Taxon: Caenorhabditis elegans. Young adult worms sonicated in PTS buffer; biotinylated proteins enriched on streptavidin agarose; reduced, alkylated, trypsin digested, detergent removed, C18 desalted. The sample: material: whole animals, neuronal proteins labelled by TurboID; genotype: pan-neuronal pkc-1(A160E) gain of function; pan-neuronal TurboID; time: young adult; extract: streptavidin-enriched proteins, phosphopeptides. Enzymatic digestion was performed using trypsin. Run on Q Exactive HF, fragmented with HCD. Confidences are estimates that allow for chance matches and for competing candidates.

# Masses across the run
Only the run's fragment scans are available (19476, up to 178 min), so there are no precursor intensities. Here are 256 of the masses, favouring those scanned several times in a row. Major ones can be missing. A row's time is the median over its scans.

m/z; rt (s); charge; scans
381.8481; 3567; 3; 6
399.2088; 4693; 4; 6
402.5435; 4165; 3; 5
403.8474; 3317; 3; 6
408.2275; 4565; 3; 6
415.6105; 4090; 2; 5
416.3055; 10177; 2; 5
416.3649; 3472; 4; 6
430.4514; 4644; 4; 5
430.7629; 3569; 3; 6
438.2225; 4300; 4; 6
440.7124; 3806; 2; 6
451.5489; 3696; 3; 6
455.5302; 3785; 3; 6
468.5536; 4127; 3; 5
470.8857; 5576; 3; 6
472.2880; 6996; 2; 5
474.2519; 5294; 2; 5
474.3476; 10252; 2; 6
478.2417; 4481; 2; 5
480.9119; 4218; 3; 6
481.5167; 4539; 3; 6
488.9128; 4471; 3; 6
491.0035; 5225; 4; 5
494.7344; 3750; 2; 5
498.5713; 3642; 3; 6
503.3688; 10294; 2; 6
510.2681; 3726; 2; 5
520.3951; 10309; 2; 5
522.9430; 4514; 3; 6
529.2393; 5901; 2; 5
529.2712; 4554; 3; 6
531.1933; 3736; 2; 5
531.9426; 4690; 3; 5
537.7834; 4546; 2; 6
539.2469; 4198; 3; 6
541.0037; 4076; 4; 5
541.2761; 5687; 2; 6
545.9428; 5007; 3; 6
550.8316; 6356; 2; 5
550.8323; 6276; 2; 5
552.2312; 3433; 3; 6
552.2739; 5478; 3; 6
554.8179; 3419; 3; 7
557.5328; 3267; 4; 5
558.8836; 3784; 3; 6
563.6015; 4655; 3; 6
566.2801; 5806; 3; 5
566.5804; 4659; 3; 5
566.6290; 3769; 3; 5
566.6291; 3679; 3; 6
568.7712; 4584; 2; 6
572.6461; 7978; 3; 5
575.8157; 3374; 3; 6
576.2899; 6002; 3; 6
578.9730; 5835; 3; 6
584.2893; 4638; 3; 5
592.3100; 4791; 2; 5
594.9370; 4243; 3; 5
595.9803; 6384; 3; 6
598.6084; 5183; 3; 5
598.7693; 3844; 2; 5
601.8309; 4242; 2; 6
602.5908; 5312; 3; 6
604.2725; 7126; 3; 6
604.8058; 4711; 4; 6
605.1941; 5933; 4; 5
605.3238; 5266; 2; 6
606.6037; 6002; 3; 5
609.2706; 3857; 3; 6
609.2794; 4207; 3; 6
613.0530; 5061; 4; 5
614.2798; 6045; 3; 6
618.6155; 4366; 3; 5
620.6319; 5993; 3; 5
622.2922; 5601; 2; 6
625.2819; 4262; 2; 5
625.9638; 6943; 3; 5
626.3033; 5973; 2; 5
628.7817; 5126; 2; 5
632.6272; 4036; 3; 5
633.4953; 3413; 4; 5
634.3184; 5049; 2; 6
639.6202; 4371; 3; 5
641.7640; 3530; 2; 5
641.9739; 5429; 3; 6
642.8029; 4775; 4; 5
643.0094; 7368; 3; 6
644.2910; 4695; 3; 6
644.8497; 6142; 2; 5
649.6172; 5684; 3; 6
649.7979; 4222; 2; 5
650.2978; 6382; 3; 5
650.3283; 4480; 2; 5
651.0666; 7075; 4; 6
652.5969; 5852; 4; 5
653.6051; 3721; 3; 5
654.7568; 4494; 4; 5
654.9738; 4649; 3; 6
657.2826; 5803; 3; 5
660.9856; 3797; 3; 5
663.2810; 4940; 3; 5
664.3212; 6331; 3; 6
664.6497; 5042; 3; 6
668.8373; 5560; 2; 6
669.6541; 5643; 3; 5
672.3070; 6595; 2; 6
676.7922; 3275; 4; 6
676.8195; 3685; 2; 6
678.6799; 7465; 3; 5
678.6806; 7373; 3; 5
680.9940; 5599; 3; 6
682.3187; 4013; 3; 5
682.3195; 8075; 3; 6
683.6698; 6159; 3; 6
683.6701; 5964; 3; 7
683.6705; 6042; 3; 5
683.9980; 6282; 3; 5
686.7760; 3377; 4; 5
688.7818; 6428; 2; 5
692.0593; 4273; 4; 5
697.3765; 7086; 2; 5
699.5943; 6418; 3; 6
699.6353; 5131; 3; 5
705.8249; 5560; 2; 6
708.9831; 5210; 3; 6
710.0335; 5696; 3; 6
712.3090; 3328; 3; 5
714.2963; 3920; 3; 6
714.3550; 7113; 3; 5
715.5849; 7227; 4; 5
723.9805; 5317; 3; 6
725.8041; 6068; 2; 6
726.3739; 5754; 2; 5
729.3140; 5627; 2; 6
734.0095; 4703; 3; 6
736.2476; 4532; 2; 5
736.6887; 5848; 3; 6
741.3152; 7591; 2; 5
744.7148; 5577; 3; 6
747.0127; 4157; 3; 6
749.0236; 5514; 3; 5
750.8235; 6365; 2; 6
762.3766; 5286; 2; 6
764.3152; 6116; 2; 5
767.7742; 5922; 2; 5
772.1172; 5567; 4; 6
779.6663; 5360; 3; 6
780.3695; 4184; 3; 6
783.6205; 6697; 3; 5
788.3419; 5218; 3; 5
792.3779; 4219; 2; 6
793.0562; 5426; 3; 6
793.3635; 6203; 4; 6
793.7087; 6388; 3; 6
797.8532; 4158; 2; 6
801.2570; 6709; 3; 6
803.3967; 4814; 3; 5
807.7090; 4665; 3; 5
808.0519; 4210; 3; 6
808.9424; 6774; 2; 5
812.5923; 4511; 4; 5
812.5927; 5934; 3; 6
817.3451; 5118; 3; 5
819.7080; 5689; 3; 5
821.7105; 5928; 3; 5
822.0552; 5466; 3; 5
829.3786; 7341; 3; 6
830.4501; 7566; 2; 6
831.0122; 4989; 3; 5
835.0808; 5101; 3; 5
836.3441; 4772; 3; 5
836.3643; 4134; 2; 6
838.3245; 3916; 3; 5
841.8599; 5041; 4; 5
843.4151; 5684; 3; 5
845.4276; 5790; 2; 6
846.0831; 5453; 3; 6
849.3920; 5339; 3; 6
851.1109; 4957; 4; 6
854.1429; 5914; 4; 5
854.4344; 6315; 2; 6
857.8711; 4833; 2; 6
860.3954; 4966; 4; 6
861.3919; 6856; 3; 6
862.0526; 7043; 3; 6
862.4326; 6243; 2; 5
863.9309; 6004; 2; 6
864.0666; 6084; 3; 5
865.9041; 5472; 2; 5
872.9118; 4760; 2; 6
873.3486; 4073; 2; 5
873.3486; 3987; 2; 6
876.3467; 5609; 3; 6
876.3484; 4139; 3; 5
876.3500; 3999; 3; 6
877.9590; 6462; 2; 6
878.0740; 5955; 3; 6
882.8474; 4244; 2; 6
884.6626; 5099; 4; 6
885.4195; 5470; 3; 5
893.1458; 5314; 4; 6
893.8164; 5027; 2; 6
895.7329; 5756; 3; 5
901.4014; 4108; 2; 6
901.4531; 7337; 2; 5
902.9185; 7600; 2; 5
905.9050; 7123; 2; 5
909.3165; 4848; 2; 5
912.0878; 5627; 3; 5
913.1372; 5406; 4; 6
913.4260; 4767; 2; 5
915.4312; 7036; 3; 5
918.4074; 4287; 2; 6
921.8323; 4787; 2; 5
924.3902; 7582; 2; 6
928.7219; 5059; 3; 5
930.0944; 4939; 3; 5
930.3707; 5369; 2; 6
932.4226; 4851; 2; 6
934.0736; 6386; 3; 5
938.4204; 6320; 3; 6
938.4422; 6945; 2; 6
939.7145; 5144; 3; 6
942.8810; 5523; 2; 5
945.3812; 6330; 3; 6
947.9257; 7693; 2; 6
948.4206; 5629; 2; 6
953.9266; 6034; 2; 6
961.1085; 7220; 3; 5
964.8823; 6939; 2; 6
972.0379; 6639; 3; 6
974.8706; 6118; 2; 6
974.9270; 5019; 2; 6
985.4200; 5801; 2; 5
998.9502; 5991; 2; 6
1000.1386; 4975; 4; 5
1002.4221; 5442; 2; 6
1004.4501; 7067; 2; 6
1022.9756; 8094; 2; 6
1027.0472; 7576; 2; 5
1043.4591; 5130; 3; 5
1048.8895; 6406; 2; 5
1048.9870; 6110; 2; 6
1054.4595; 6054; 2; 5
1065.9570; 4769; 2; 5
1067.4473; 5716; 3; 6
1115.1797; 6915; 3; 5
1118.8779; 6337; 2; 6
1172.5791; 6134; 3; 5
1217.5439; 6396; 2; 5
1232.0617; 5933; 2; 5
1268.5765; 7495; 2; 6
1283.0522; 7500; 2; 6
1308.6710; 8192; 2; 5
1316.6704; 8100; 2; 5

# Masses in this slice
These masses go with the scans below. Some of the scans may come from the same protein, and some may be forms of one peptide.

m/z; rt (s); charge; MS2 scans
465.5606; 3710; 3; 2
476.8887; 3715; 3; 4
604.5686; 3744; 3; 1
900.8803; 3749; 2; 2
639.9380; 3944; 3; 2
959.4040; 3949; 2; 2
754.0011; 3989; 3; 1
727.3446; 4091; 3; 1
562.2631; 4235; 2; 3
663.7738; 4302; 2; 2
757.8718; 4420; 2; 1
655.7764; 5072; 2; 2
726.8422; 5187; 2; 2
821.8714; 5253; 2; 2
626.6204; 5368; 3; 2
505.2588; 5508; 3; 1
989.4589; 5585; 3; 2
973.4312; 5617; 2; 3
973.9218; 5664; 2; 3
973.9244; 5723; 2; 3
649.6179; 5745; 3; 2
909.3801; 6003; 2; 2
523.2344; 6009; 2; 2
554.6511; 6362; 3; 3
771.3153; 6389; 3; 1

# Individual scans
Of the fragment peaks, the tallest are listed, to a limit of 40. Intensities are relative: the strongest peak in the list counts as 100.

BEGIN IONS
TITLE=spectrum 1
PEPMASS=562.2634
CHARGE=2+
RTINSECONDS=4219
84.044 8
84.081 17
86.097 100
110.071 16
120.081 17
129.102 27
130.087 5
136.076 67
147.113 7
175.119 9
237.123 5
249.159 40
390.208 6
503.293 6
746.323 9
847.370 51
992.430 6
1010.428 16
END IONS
Marked peaks: 175.119 y1 +R | 390.208 y3 +QS | 503.293 y4 +I | 746.323 y5 +Y(ph) | 847.370 y6 +T | 1010.428 y7 +Y | 992.430 y7-H2O | 249.159 a2 | 84.044 Imm-Q-NH3 | 86.097 Imm-L/I | 136.076 Imm-Y
Candidates: {"IYTY(ph)IQSR": 0.99}

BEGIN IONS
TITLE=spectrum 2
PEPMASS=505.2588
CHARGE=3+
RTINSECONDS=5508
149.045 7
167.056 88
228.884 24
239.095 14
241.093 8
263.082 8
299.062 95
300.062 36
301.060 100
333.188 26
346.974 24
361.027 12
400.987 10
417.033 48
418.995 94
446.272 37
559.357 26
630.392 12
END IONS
Marked peaks: 333.188 y3 +SAR | 446.272 y4 +L | 559.357 y5 +L | 630.392 y6 +A
Candidates: {"KTSLDAS(ph)TALLSAR": 0.35, "KTSLDAST(ph)ALLSAR": 0.25, "KTS(ph)LDASTALLSAR": 0.15, "KT(ph)SLDASTALLSAR": 0.10}

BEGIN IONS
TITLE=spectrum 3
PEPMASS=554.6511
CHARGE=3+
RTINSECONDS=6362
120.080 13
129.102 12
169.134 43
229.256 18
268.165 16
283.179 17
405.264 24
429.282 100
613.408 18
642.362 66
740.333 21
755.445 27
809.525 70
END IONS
Marked peaks: 429.282 y4 | 613.408 y6 +AI | 809.525 y8 +PV | 405.264 y8++ | 740.333 b7 | 129.102 y1-H2O | 642.362 b7-H3PO4 | 755.445 b8-H3PO4 | 268.165 internal-PVA
Candidates: {"GPT(ph)PPPLIPVAIPGKK": 0.90}

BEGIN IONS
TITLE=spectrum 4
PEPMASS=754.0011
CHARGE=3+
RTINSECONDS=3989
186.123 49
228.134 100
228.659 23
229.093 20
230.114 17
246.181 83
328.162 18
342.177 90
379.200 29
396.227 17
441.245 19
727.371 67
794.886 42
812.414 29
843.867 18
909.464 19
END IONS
Marked peaks: 246.181 y2 +VK | 228.134 b2 +LN | 342.177 b3 +N | 441.245 b4 +V | 727.371 y14-H3PO4++ | 229.093 internal-NN | 328.162 internal-NNV
Candidates: {"LNNVST(ph)PSGSLHTSES(ph)KDVK": 0.20, "LNNVST(ph)PSGSLHTS(ph)ESKDVK": 0.20, "LNNVST(ph)PSGSLHT(ph)SESKDVK": 0.10, "LNNVST(ph)PSGS(ph)LHTSESKDVK": 0.10}

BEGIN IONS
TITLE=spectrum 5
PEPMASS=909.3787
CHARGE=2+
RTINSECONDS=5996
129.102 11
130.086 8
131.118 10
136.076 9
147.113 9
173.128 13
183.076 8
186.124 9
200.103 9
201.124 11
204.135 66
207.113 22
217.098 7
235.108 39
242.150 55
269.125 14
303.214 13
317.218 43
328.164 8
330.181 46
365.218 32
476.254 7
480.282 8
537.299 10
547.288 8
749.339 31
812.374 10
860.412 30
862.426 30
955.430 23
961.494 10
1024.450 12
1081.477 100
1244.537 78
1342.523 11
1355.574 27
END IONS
Marked peaks: 147.113 y1 +K | 204.135 y2 +G | 317.218 y3 +L | 480.282 y4 +Y | 537.299 y5 +G | 955.430 y9 | 1342.523 y12 +YGS(ph) | 235.108 b2 +FS | 476.254 b4 +IQ | 129.102 y1-H2O | 130.086 y1-NH3 | 186.124 y2-H2O | 1024.450 y10-H3PO4 | 1081.477 y11-H3PO4 | 1244.537 y12-H3PO4 | 217.098 b2-H2O | 330.181 b3-H2O | 207.113 a2 | 173.128 internal-SI-CO | 201.124 internal-SI | 242.150 internal-IQ | 136.076 Imm-Y
Candidates: {"FSIQYGS(ph)GSC(cam)NGYLGK": 0.95}

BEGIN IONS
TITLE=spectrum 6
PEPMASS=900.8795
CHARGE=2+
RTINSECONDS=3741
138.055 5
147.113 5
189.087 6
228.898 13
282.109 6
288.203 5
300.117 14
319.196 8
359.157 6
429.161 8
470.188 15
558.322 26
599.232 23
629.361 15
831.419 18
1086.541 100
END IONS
Marked peaks: 147.113 y1 +K | 319.196 y3 +TA | 558.322 y6 +PAA | 629.361 y7 +A | 831.419 y9 +SD | 1086.541 y12 +PSA | 189.087 b2 +TS | 359.157 b4-H3PO4
Candidates: {"TSS(ph)TEEPSASDAPAATAK": 0.50, "TSST(ph)EEPSASDAPAATAK": 0.30, "TS(ph)STEEPSASDAPAATAK": 0.05}

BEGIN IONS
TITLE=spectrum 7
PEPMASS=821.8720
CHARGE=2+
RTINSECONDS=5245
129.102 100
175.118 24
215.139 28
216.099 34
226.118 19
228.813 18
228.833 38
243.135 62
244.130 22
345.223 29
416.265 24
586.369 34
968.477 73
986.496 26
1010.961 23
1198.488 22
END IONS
Marked peaks: 175.118 y1 +R | 345.223 y3 +GL | 416.265 y4 +A | 586.369 y6 +GL | 243.135 b2 +LE | 986.496 y10-H3PO4 | 215.139 a2
Candidates: {"LESQTTS(ph)DDGLAGLR": 0.55, "LESQTT(ph)SDDGLAGLR": 0.30}

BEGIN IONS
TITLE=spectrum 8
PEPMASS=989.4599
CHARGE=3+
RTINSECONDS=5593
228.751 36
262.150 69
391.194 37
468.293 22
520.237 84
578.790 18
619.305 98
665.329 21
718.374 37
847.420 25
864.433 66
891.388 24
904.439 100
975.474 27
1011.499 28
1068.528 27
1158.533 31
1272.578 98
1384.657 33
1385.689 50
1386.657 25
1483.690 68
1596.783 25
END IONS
Marked peaks: 262.150 y2 +SR | 391.194 y3 +E | 520.237 y4 +E | 619.305 y5 +V | 718.374 y6 +V | 847.420 y7 +E | 904.439 y8 +G | 975.474 y9 +A | 665.329 b7 | 864.433 b9 +AQ | 1011.499 b10 +F | 1068.528 b11 +G | 1384.657 b14 +STQ | 1158.533 y11-H3PO4 | 1272.578 y12-H3PO4 | 1483.690 precursor++
Candidates: {"VSQAAAHAQFGSTQVINS(ph)NAGEVVEESR": 0.99}

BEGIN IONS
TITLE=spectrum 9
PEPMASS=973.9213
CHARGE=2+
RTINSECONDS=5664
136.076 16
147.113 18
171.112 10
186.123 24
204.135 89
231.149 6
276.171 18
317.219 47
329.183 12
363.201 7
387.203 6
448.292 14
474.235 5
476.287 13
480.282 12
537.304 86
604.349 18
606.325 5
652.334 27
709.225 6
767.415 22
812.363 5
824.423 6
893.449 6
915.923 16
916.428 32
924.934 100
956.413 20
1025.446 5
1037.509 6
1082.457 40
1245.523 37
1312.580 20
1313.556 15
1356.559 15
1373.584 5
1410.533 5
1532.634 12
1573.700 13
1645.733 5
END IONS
Against scan 5, the neutral mass is about 129.09 Da heavier. Recurring here: scan 5's y1, y2, y3, y4 and y5.
Marked peaks: 147.113 y1 +K | 204.135 y2 +G | 317.219 y3 +L | 480.282 y4 +Y | 537.304 y5 +G | 652.334 y6 +N(deam) | 812.363 y7 +C(cam) | 956.413 y9 +GS | 276.171 b2 +KF | 363.201 b3 +S | 476.287 b4 +I | 604.349 b5 +Q | 767.415 b6 +Y | 824.423 b7 +G | 1410.533 b12 | 186.123 y2-H2O | 1025.446 y10-H3PO4 | 1082.457 y11-H3PO4 | 1245.523 y12-H3PO4 | 1373.584 y13-H3PO4 | 1573.700 y15-H3PO4 | 893.449 b8-H3PO4 | 1037.509 b10-H3PO4 | 1312.580 b12-H3PO4 | 1532.634 b14-H3PO4 | 1645.733 b15-H3PO4 | 448.292 a4 | 924.934 precursor-H3PO4++ | 171.112 internal-LG | 329.183 internal-SIQ | 136.076 Imm-Y
Candidates: {"KFSIQYGS(ph)GSC(cam)N(deam)GYLGK": 0.90}

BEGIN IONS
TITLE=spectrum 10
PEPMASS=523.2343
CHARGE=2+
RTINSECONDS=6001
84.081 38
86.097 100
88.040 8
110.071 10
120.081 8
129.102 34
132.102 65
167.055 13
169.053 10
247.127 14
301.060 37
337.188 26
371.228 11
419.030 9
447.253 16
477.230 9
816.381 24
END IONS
Marked peaks: 132.102 y1 +L | 247.127 y2 +D | 371.228 b3 +KEI | 816.381 b7-H3PO4 | 84.081 Imm-K-NH3 | 86.097 Imm-L/I | 88.040 Imm-D | 120.081 Imm-F
Candidates: {"KEINS(ph)FDL": 0.90}

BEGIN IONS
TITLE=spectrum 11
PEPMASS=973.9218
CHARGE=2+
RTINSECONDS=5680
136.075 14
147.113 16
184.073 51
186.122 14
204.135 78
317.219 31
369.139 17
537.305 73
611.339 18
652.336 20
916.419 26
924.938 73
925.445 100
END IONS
The same precursor as scan 9 and at about the same time. A modification may sit on another residue here, which would move the fragments between the two sites. The peaks in common include scan 9's y1, y2, y3, y5 and y6.
Marked peaks: 147.113 y1 +K | 204.135 y2 +G | 317.219 y3 +L | 537.305 y5 +GY | 652.336 y6 +N(deam) | 924.938 precursor-H3PO4++ | 136.075 Imm-Y | 925.445 precursor-H3PO4++ iso1
Candidates: {"KFS(ph)IQYGSGSC(cam)N(deam)GYLGK": 0.70}

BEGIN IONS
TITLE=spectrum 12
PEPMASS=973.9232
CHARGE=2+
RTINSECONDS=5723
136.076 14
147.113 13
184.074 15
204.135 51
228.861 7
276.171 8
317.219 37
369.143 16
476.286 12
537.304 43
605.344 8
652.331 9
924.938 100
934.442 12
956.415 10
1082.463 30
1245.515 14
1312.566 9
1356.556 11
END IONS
The same precursor as scan 9. A modification may sit on another residue here, which would move the fragments between the two sites. Shared peaks include that scan's b2, b4, y1, y2, y3, y5, y6 and y9.
Marked peaks: 147.113 y1 +K | 204.135 y2 +G | 317.219 y3 +L | 537.304 y5 +GY | 652.331 y6 +N(deam) | 956.415 y9 +GSC(cam) | 276.171 b2 +KF | 476.286 b4 +SI | 1082.463 y11-H2O | 924.938 precursor-H3PO4++ | 136.076 Imm-Y
Candidates: {"KFSIQY(ph)GSGSC(cam)N(deam)GYLGK": 0.90}

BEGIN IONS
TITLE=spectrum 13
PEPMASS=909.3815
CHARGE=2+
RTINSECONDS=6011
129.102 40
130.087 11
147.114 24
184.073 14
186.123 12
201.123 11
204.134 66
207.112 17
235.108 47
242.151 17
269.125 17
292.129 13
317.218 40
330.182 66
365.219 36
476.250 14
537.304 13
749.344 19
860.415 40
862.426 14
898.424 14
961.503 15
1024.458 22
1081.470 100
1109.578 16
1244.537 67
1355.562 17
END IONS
Same precursor as scan 5 and at about the same time. Recurring here: that scan's b2, b4, y1, y2, y3 and y5.
Marked peaks: 147.114 y1 +K | 204.134 y2 +G | 317.218 y3 +L | 537.304 y5 +GY | 235.108 b2 +FS | 476.250 b4 +IQ | 129.102 y1-H2O | 130.087 y1-NH3 | 186.123 y2-H2O | 1024.458 y10-H3PO4 | 1081.470 y11-H3PO4 | 1244.537 y12-H3PO4 | 330.182 b3-H2O | 207.112 a2 | 201.123 internal-SI | 242.151 internal-IQ | 292.129 internal-QY
Candidates: {"FSIQYGS(ph)GSC(cam)NGYLGK": 0.75, "FSIQYGSGS(ph)C(cam)NGYLGK": 0.25}

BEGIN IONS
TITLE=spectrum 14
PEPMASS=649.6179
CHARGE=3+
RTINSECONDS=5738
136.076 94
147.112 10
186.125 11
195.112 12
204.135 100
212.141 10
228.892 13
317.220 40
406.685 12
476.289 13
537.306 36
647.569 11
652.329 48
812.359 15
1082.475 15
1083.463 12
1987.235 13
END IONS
Same neutral mass as scan 12, in a different charge state and at about the same time. The peaks in common include scan 12's b4, y1, y2, y3, y5 and y6.
Marked peaks: 147.112 y1 +K | 204.135 y2 +G | 317.220 y3 +L | 537.306 y5 +GY | 652.329 y6 +N(deam) | 812.359 y7 +C(cam) | 406.685 y7++ | 476.289 b4 | 186.125 y2-H2O | 1082.475 y11-H2O | 136.076 Imm-Y
Candidates: {"KFSIQY(ph)GSGSC(cam)N(deam)GYLGK": 0.90}

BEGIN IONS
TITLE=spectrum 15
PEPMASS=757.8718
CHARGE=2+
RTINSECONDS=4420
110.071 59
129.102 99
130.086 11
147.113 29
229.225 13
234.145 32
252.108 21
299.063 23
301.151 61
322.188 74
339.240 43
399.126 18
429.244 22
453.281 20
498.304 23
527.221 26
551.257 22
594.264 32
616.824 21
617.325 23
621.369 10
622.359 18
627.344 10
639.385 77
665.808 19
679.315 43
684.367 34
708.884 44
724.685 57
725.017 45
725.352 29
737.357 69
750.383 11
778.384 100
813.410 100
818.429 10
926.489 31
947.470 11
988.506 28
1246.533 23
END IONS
Marked peaks: 399.126 y3 +NS(ph)V | 527.221 y4 +K | 737.357 y6 +PL | 665.808 y11++ | 322.188 b3 +ALH | 551.257 b5 +ND | 679.315 b6 +Q | 778.384 b7 +V | 988.506 b9 +PL | 301.151 y3-H3PO4 | 429.244 y4-H3PO4 | 639.385 y6-H3PO4 | 947.470 y8-NH3 | 616.824 y11-H3PO4++ | 750.383 a7 | 708.884 precursor-H3PO4++ | 252.108 internal-HN | 339.240 internal-PLK | 453.281 internal-PLKN | 110.071 Imm-H | 617.325 y11-H3PO4++ iso1
Candidates: {"ALHNDQVPLKNS(ph)V": 0.99}

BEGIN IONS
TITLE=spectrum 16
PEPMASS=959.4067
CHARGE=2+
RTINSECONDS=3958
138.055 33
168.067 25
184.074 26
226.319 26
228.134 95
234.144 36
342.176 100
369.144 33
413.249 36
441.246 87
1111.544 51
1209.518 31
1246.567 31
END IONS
Marked peaks: 234.144 y2 +SK | 1209.518 y11 | 228.134 b2 +LN | 342.176 b3 +N | 441.246 b4 +V | 1111.544 y11-H3PO4 | 413.249 a4
Candidates: {"LNNVST(ph)PSGS(ph)LHTSESK": 0.20, "LNNVST(ph)PSGSLHT(ph)SESK": 0.20, "LNNVST(ph)PSGSLHTS(ph)ESK": 0.15, "LNNVST(ph)PS(ph)GSLHTSESK": 0.10}

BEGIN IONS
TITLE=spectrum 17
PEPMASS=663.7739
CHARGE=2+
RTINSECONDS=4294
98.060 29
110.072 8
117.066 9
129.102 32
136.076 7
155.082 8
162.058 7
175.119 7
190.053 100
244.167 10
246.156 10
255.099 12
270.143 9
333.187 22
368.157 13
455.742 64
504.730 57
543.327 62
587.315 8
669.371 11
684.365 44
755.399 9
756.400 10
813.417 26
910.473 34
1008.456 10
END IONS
Marked peaks: 175.119 y1 +R | 246.156 y2 +A | 333.187 y3 +S | 543.327 y5 +PL | 1008.456 y10 | 504.730 y10++ | 190.053 b1 +(ac)-M(ox) | 669.371 y7-H3PO4 | 756.400 y8-H3PO4 | 813.417 y9-H3PO4 | 910.473 y10-H3PO4 | 455.742 y10-H3PO4++ | 255.099 b2-CH4SO | 162.058 a1 | 155.082 internal-PG
Candidates: {"(ac)-M(ox)EPGSGS(ph)PLSAR": 0.90, "(ac)-M(ox)EPGS(ph)GSPLSAR": 0.05}

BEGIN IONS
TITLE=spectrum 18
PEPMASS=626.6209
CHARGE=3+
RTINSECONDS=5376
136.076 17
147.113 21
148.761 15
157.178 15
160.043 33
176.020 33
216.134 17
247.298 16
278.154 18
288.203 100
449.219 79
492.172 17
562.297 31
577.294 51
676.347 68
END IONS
Marked peaks: 147.113 y1 +K | 278.154 y2 +M | 449.219 y4 +GN | 676.347 y6 +NL | 216.134 b2 +KS | 492.172 internal-NFDD
Candidates: {"KSS(ph)KNFDDSLNLGNMK": 0.30, "KSSKNFDDS(ph)LNLGNMK": 0.30, "KS(ph)SKNFDDSLNLGNMK": 0.30}

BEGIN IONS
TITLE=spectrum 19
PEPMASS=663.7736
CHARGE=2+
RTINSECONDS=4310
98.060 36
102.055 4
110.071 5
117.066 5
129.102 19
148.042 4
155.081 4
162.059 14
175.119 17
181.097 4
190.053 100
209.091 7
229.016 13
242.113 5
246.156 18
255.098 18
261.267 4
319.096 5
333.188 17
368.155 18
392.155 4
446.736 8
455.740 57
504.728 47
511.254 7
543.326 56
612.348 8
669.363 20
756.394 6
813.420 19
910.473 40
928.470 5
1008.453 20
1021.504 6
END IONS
The same precursor as scan 17 and at about the same time. Recurring here: scan 17's b1, y1, y2, y3, y5, y10 and y10++.
Marked peaks: 175.119 y1 +R | 246.156 y2 +A | 333.188 y3 +S | 543.326 y5 +PL | 1008.453 y10 | 504.728 y10++ | 190.053 b1 +(ac)-M(ox) | 319.096 b2 +E | 612.348 y6-H3PO4 | 669.363 y7-H3PO4 | 756.394 y8-H3PO4 | 813.420 y9-H3PO4 | 910.473 y10-H3PO4 | 455.740 y10-H3PO4++ | 255.098 b2-CH4SO | 162.059 a1 | 155.081 internal-PG | 242.113 internal-PGS | 102.055 Imm-E
Candidates: {"(ac)-M(ox)EPGSGS(ph)PLSAR": 0.98}

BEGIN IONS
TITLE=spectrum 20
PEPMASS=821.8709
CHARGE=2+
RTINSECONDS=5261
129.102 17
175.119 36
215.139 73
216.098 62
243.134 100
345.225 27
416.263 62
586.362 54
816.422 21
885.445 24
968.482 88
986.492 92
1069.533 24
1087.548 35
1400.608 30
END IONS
Marked peaks: 175.119 y1 +R | 345.225 y3 +GL | 416.263 y4 +A | 816.422 y8 | 1400.608 y13 | 243.134 b2 +LE | 885.445 y9-H3PO4 | 986.492 y10-H3PO4 | 1087.548 y11-H3PO4 | 215.139 a2 | 216.098 internal-SQ
Candidates: {"LESQTTS(ph)DDGLAGLR": 0.98}

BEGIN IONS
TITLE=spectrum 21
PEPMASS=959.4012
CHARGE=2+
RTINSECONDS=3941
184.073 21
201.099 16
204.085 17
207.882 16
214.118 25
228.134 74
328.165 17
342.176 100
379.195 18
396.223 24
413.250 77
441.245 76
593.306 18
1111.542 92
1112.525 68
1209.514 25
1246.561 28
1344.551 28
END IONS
Marked peaks: 1209.514 y11 | 228.134 b2 +LN | 342.176 b3 +N | 441.245 b4 +V | 1111.542 y11-H3PO4 | 413.250 a4 | 214.118 internal-NV
Candidates: {"LNNVST(ph)PSGSLHTSES(ph)K": 0.30, "LNNVST(ph)PSGSLHTS(ph)ESK": 0.20, "LNNVST(ph)PSGSLHT(ph)SESK": 0.10, "LNNVS(ph)TPSGSLHTSES(ph)K": 0.10}

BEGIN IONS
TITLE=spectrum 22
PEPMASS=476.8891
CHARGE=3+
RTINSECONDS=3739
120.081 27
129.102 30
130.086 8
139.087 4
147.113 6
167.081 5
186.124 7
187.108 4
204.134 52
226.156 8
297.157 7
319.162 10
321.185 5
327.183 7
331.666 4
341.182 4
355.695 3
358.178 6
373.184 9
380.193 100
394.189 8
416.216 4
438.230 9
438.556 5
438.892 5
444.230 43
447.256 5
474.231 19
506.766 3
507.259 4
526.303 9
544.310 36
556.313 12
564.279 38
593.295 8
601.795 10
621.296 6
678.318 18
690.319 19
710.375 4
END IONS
Marked peaks: 147.113 y1 +K | 204.134 y2 +G | 319.162 y3 +D | 447.256 y4 +K | 544.310 y5 +P | 321.185 y6++ +P | 373.184 b3 +TRD | 474.231 b4 +T | 621.296 b5 +F | 129.102 y1-H2O | 130.086 y1-NH3 | 186.124 y2-H2O | 187.108 y2-NH3 | 526.303 y5-H2O | 355.695 y7-H3PO4++ | 690.319 b6-H3PO4 | 394.189 b7-H3PO4++ | 506.766 b9-H3PO4++ | 564.279 b10-H3PO4++ | 444.230 precursor-H3PO4+++ | 226.156 internal-PK | 341.182 internal-PKD | 120.081 Imm-F
Candidates: {"TRDTFS(ph)PPKDGK": 0.99}

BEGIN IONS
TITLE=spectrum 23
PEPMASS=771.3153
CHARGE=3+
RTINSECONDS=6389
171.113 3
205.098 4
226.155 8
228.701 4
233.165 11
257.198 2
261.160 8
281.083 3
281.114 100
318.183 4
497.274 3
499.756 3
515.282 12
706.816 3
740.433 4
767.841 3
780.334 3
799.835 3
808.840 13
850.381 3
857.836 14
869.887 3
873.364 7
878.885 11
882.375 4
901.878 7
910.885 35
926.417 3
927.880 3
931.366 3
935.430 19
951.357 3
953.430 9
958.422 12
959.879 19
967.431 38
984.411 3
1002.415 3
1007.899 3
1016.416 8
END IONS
Marked peaks: no ion series assigned
Candidates: not identified

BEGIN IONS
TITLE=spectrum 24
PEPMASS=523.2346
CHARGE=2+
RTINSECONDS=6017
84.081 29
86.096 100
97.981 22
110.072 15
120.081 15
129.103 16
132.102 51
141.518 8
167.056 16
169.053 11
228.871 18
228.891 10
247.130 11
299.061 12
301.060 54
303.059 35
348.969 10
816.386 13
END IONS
Marked peaks: 132.102 y1 +L | 247.130 y2 +D | 816.386 b7-H3PO4 | 84.081 Imm-K-NH3 | 86.096 Imm-L/I | 120.081 Imm-F
Candidates: {"KEINS(ph)FDL": 0.90}

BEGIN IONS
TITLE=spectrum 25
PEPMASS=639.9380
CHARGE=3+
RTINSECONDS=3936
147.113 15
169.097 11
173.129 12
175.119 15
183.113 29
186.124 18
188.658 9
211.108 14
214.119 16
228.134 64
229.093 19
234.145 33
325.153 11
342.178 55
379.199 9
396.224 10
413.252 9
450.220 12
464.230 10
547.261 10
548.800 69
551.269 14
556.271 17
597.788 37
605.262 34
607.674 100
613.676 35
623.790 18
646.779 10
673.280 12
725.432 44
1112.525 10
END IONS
Marked peaks: 147.113 y1 +K | 234.145 y2 +S | 450.220 y4 +SE | 551.269 y5 +T | 605.262 y11++ | 228.134 b2 +LN | 342.178 b3 +N | 464.230 y9-H3PO4++ | 556.271 y11-H3PO4++ | 646.779 y12-H3PO4++ | 211.108 b2-NH3 | 325.153 b3-NH3
Candidates: {"LNNVST(ph)PSGS(ph)LHTSESK": 0.80, "LNNVST(ph)PS(ph)GSLHTSESK": 0.10}

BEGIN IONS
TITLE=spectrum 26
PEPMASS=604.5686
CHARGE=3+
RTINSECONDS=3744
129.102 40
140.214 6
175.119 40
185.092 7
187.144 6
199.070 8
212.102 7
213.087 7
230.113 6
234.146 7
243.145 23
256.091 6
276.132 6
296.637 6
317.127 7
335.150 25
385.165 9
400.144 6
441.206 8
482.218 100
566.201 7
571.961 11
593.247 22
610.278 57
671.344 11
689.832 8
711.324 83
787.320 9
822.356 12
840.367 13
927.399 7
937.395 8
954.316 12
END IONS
Marked peaks: 175.119 y1 +R | 335.150 y2 +C(cam) | 482.218 y3 +F | 610.278 y4 +Q | 711.324 y5 +T | 840.367 y6 +E | 927.399 y7 +S | 243.145 b2 +KN | 593.247 y4-NH3 | 822.356 y6-H2O | 441.206 b4-H3PO4 | 787.320 b8-H3PO4 | 954.316 b9-H2O | 212.102 internal-TQ-H2O | 230.113 internal-TQ | 276.132 internal-QF
Candidates: {"KNS(ph)ESSDGSETQFC(cam)R": 0.40, "KNSESS(ph)DGSETQFC(cam)R": 0.30, "KNSES(ph)SDGSETQFC(cam)R": 0.30}

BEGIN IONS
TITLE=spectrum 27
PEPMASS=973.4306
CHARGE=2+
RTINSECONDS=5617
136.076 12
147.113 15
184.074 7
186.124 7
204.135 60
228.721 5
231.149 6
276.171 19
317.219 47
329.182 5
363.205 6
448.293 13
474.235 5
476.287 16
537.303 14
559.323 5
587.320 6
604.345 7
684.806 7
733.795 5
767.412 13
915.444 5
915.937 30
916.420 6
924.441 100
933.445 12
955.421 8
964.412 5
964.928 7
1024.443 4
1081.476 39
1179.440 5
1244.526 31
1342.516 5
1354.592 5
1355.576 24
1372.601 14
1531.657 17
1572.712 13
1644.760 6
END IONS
Compared with scan 9, this peptide measures about 0.98 Da lighter. Shared peaks include that scan's b3, b4, b5, b6, y1, y2, y3 and y5.
Marked peaks: 147.113 y1 +K | 204.135 y2 +G | 317.219 y3 +L | 537.303 y5 +GY | 1342.516 y12 | 276.171 b2 +KF | 363.205 b3 +S | 476.287 b4 +I | 604.345 b5 +Q | 767.412 b6 +Y | 733.795 b13++ | 186.124 y2-H2O | 1081.476 y11-H3PO4 | 1372.601 y13-H3PO4 | 1572.712 y15-H3PO4 | 587.320 b5-NH3 | 684.806 b13-H3PO4++ | 1531.657 b14-H3PO4 | 1644.760 b15-H3PO4 | 448.293 a4 | 924.441 precursor-H3PO4++ | 329.182 internal-SIQ | 136.076 Imm-Y
Candidates: {"KFSIQYGS(ph)GSC(cam)NGYLGK": 0.80, "KFSIQYGSGS(ph)C(cam)NGYLGK": 0.20}

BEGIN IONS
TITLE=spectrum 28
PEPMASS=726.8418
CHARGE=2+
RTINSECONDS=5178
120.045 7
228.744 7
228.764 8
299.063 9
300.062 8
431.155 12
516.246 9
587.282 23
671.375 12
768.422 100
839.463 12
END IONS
Marked peaks: 671.375 y7 | 768.422 y8 +P | 839.463 y9 +A | 516.246 b5-H3PO4 | 587.282 b6-H3PO4
Candidates: {"LS(ph)GEFAPPPVSSGK": 0.60}

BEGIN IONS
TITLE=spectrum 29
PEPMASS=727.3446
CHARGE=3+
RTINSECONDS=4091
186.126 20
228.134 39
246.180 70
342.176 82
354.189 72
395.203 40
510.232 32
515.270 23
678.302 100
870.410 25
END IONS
Marked peaks: 246.180 y2 +VK | 870.410 y16++ | 228.134 b2 +LN | 342.176 b3 +N | 395.203 internal-GSLH
Candidates: {"LNNVST(ph)PSGSLHTSESKDVK": 0.15, "LNNVSTPSGSLHTSES(ph)KDVK": 0.10, "LNNVSTPSGSLHTS(ph)ESKDVK": 0.10, "LNNVSTPSGS(ph)LHTSESKDVK": 0.10}

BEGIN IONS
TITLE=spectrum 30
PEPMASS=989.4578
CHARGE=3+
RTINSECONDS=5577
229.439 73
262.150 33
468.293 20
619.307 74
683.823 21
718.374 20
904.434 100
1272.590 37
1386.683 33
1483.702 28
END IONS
The same precursor as scan 8 and at about the same time. The peaks in common include scan 8's y2, y5, y6 and y8.
Marked peaks: 262.150 y2 +SR | 619.307 y5 +VEE | 718.374 y6 +V | 904.434 y8 +GE | 1483.702 b15 | 1272.590 y12-H3PO4 | 683.823 b14-H2O++
Candidates: {"VSQAAAHAQFGSTQVINS(ph)NAGEVVEESR": 0.50}

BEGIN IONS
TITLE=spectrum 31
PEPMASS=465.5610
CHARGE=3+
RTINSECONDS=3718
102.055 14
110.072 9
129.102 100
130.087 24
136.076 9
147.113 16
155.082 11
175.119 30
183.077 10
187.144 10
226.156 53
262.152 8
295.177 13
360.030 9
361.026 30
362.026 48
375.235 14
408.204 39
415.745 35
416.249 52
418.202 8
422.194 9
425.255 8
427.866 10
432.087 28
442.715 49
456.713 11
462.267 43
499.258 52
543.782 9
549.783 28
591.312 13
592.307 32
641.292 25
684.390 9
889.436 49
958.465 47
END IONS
Marked peaks: 175.119 y1 +R | 262.152 y2 +S | 375.235 y3 +L | 462.267 y4 +S | 591.312 y5 +E | 889.436 y8 +PSN | 641.292 y11++ +PKS(ph) | 427.866 y11+++ | 958.465 y9-H3PO4 | 543.782 y10-H3PO4++ | 592.307 y11-H3PO4++ | 102.055 Imm-E
Candidates: {"IPKS(ph)PSNESLSR": 0.90, "IPKSPS(ph)NESLSR": 0.05}

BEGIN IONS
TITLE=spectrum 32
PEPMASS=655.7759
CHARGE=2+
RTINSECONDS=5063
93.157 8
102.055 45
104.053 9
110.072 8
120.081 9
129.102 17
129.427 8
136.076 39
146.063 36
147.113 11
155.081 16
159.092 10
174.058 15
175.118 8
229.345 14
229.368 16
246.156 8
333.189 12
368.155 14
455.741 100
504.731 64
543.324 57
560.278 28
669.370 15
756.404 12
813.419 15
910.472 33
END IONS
Relative to scan 19, the neutral mass is about 16.00 Da lighter. The peaks in common include scan 19's y1, y2, y3, y5 and y10++. Shifted by that mass: scan 19's b1 to 174.058.
Marked peaks: 175.118 y1 +R | 246.156 y2 +A | 333.189 y3 +S | 543.324 y5 +PL | 504.731 y10++ | 174.058 b1 +(ac)-M | 669.370 y7-H3PO4 | 756.404 y8-H3PO4 | 813.419 y9-H3PO4 | 910.472 y10-H3PO4 | 455.741 y10-H3PO4++ | 146.063 a1 | 155.081 internal-PG | 102.055 Imm-E | 104.053 Imm-M
Candidates: {"(ac)-MEPGSGS(ph)PLSAR": 0.95}

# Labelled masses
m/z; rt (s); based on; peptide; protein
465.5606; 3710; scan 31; IPKS(ph)PSNESLSR (site uncertain); mbk-2
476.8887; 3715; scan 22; TRDTFS(ph)PPKDGK; Protein SPT2 homolog (Q9GYK8)
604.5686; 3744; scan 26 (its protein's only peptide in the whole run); KNS(ph)ESSDGSETQFC(cam)R (site uncertain); rbg-2 (rests on one peptide)
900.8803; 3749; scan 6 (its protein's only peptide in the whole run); TSS(ph)TEEPSASDAPAATAK (site uncertain); lin-40 (rests on one peptide)
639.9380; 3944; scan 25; LNNVST(ph)PSGS(ph)LHTSESK (site uncertain); csnk-1
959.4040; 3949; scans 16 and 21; LNNVST(ph)PSGSLHTSES(ph)K (only a guess); csnk-1, if the peptide is right
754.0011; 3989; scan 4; LNNVST(ph)PSGSLHTSES(ph)KDVK (only a guess); csnk-1, if the peptide is right
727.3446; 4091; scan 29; LNNVST(ph)PSGSLHTSESKDVK (only a guess); csnk-1, if the peptide is right
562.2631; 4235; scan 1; IYTY(ph)IQSR; mbk-2
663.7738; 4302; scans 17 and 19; (ac)-M(ox)EPGSGS(ph)PLSAR; pix-1
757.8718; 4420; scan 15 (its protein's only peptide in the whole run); ALHNDQVPLKNS(ph)V; zig-11 (rests on one peptide)
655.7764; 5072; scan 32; (ac)-MEPGSGS(ph)PLSAR; pix-1
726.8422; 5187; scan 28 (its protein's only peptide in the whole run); LS(ph)GEFAPPPVSSGK (uncertain); pqn-20, if the peptide is right (rests on one peptide)
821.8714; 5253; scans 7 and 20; LESQTTS(ph)DDGLAGLR; dyb-1
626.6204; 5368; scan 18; KSS(ph)KNFDDSLNLGNMK (site uncertain); pix-1
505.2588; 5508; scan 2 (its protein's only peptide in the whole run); KTSLDAS(ph)TALLSAR (site uncertain); frpr-8 (rests on one peptide)
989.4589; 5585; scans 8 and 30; VSQAAAHAQFGSTQVINS(ph)NAGEVVEESR; csnk-1
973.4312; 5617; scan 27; KFSIQYGS(ph)GSC(cam)NGYLGK (site uncertain); asp-1
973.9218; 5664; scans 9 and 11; KFSIQYGS(ph)GSC(cam)N(deam)GYLGK; asp-1
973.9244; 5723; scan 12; KFSIQY(ph)GSGSC(cam)N(deam)GYLGK; asp-1
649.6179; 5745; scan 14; KFSIQY(ph)GSGSC(cam)N(deam)GYLGK; asp-1
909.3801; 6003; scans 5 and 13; FSIQYGS(ph)GSC(cam)NGYLGK; asp-1
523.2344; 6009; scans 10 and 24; KEINS(ph)FDL; pix-1
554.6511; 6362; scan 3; GPT(ph)PPPLIPVAIPGKK; Protein SPT2 homolog (Q9GYK8)
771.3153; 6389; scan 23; unlabelled; -

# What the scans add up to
- Scans 1 and 31: 2 peptides of Dual specificity tyrosine-phosphorylation-regulated kinase mbk-2 (mbk-2, Q9XTF3). These scans cover residues 359-370 and 618-625 of its 817 residues.
- Scans 3 and 22: 2 peptides of Protein SPT2 homolog (CELE_T05A12.3, Q9GYK8). These scans cover residues 222-233 and 385-400 of its 655 residues.
- Scans 5, 9, 12, 13, 14 and 27: 2 peptides of Aspartic protease 1 (asp-1, G5EEI4). These scans cover residues 131-147 of its 396 residues. Scan 11 may belong here too.
- Scans 8 and 25: 2 peptides of Casein kinase I gamma (csnk-1, Q8WQ99). These scans cover residues 315-331 and 343-370 of its 407 residues. Scans 4, 16, 21, 29 and 30 may belong here too.
- Scans 10, 17, 18, 19, 24 and 32: 3 peptides of SH3 domain-containing protein (pix-1, Q21430). These scans cover residues 1-12, 446-461 and 639-646 of its 646 residues.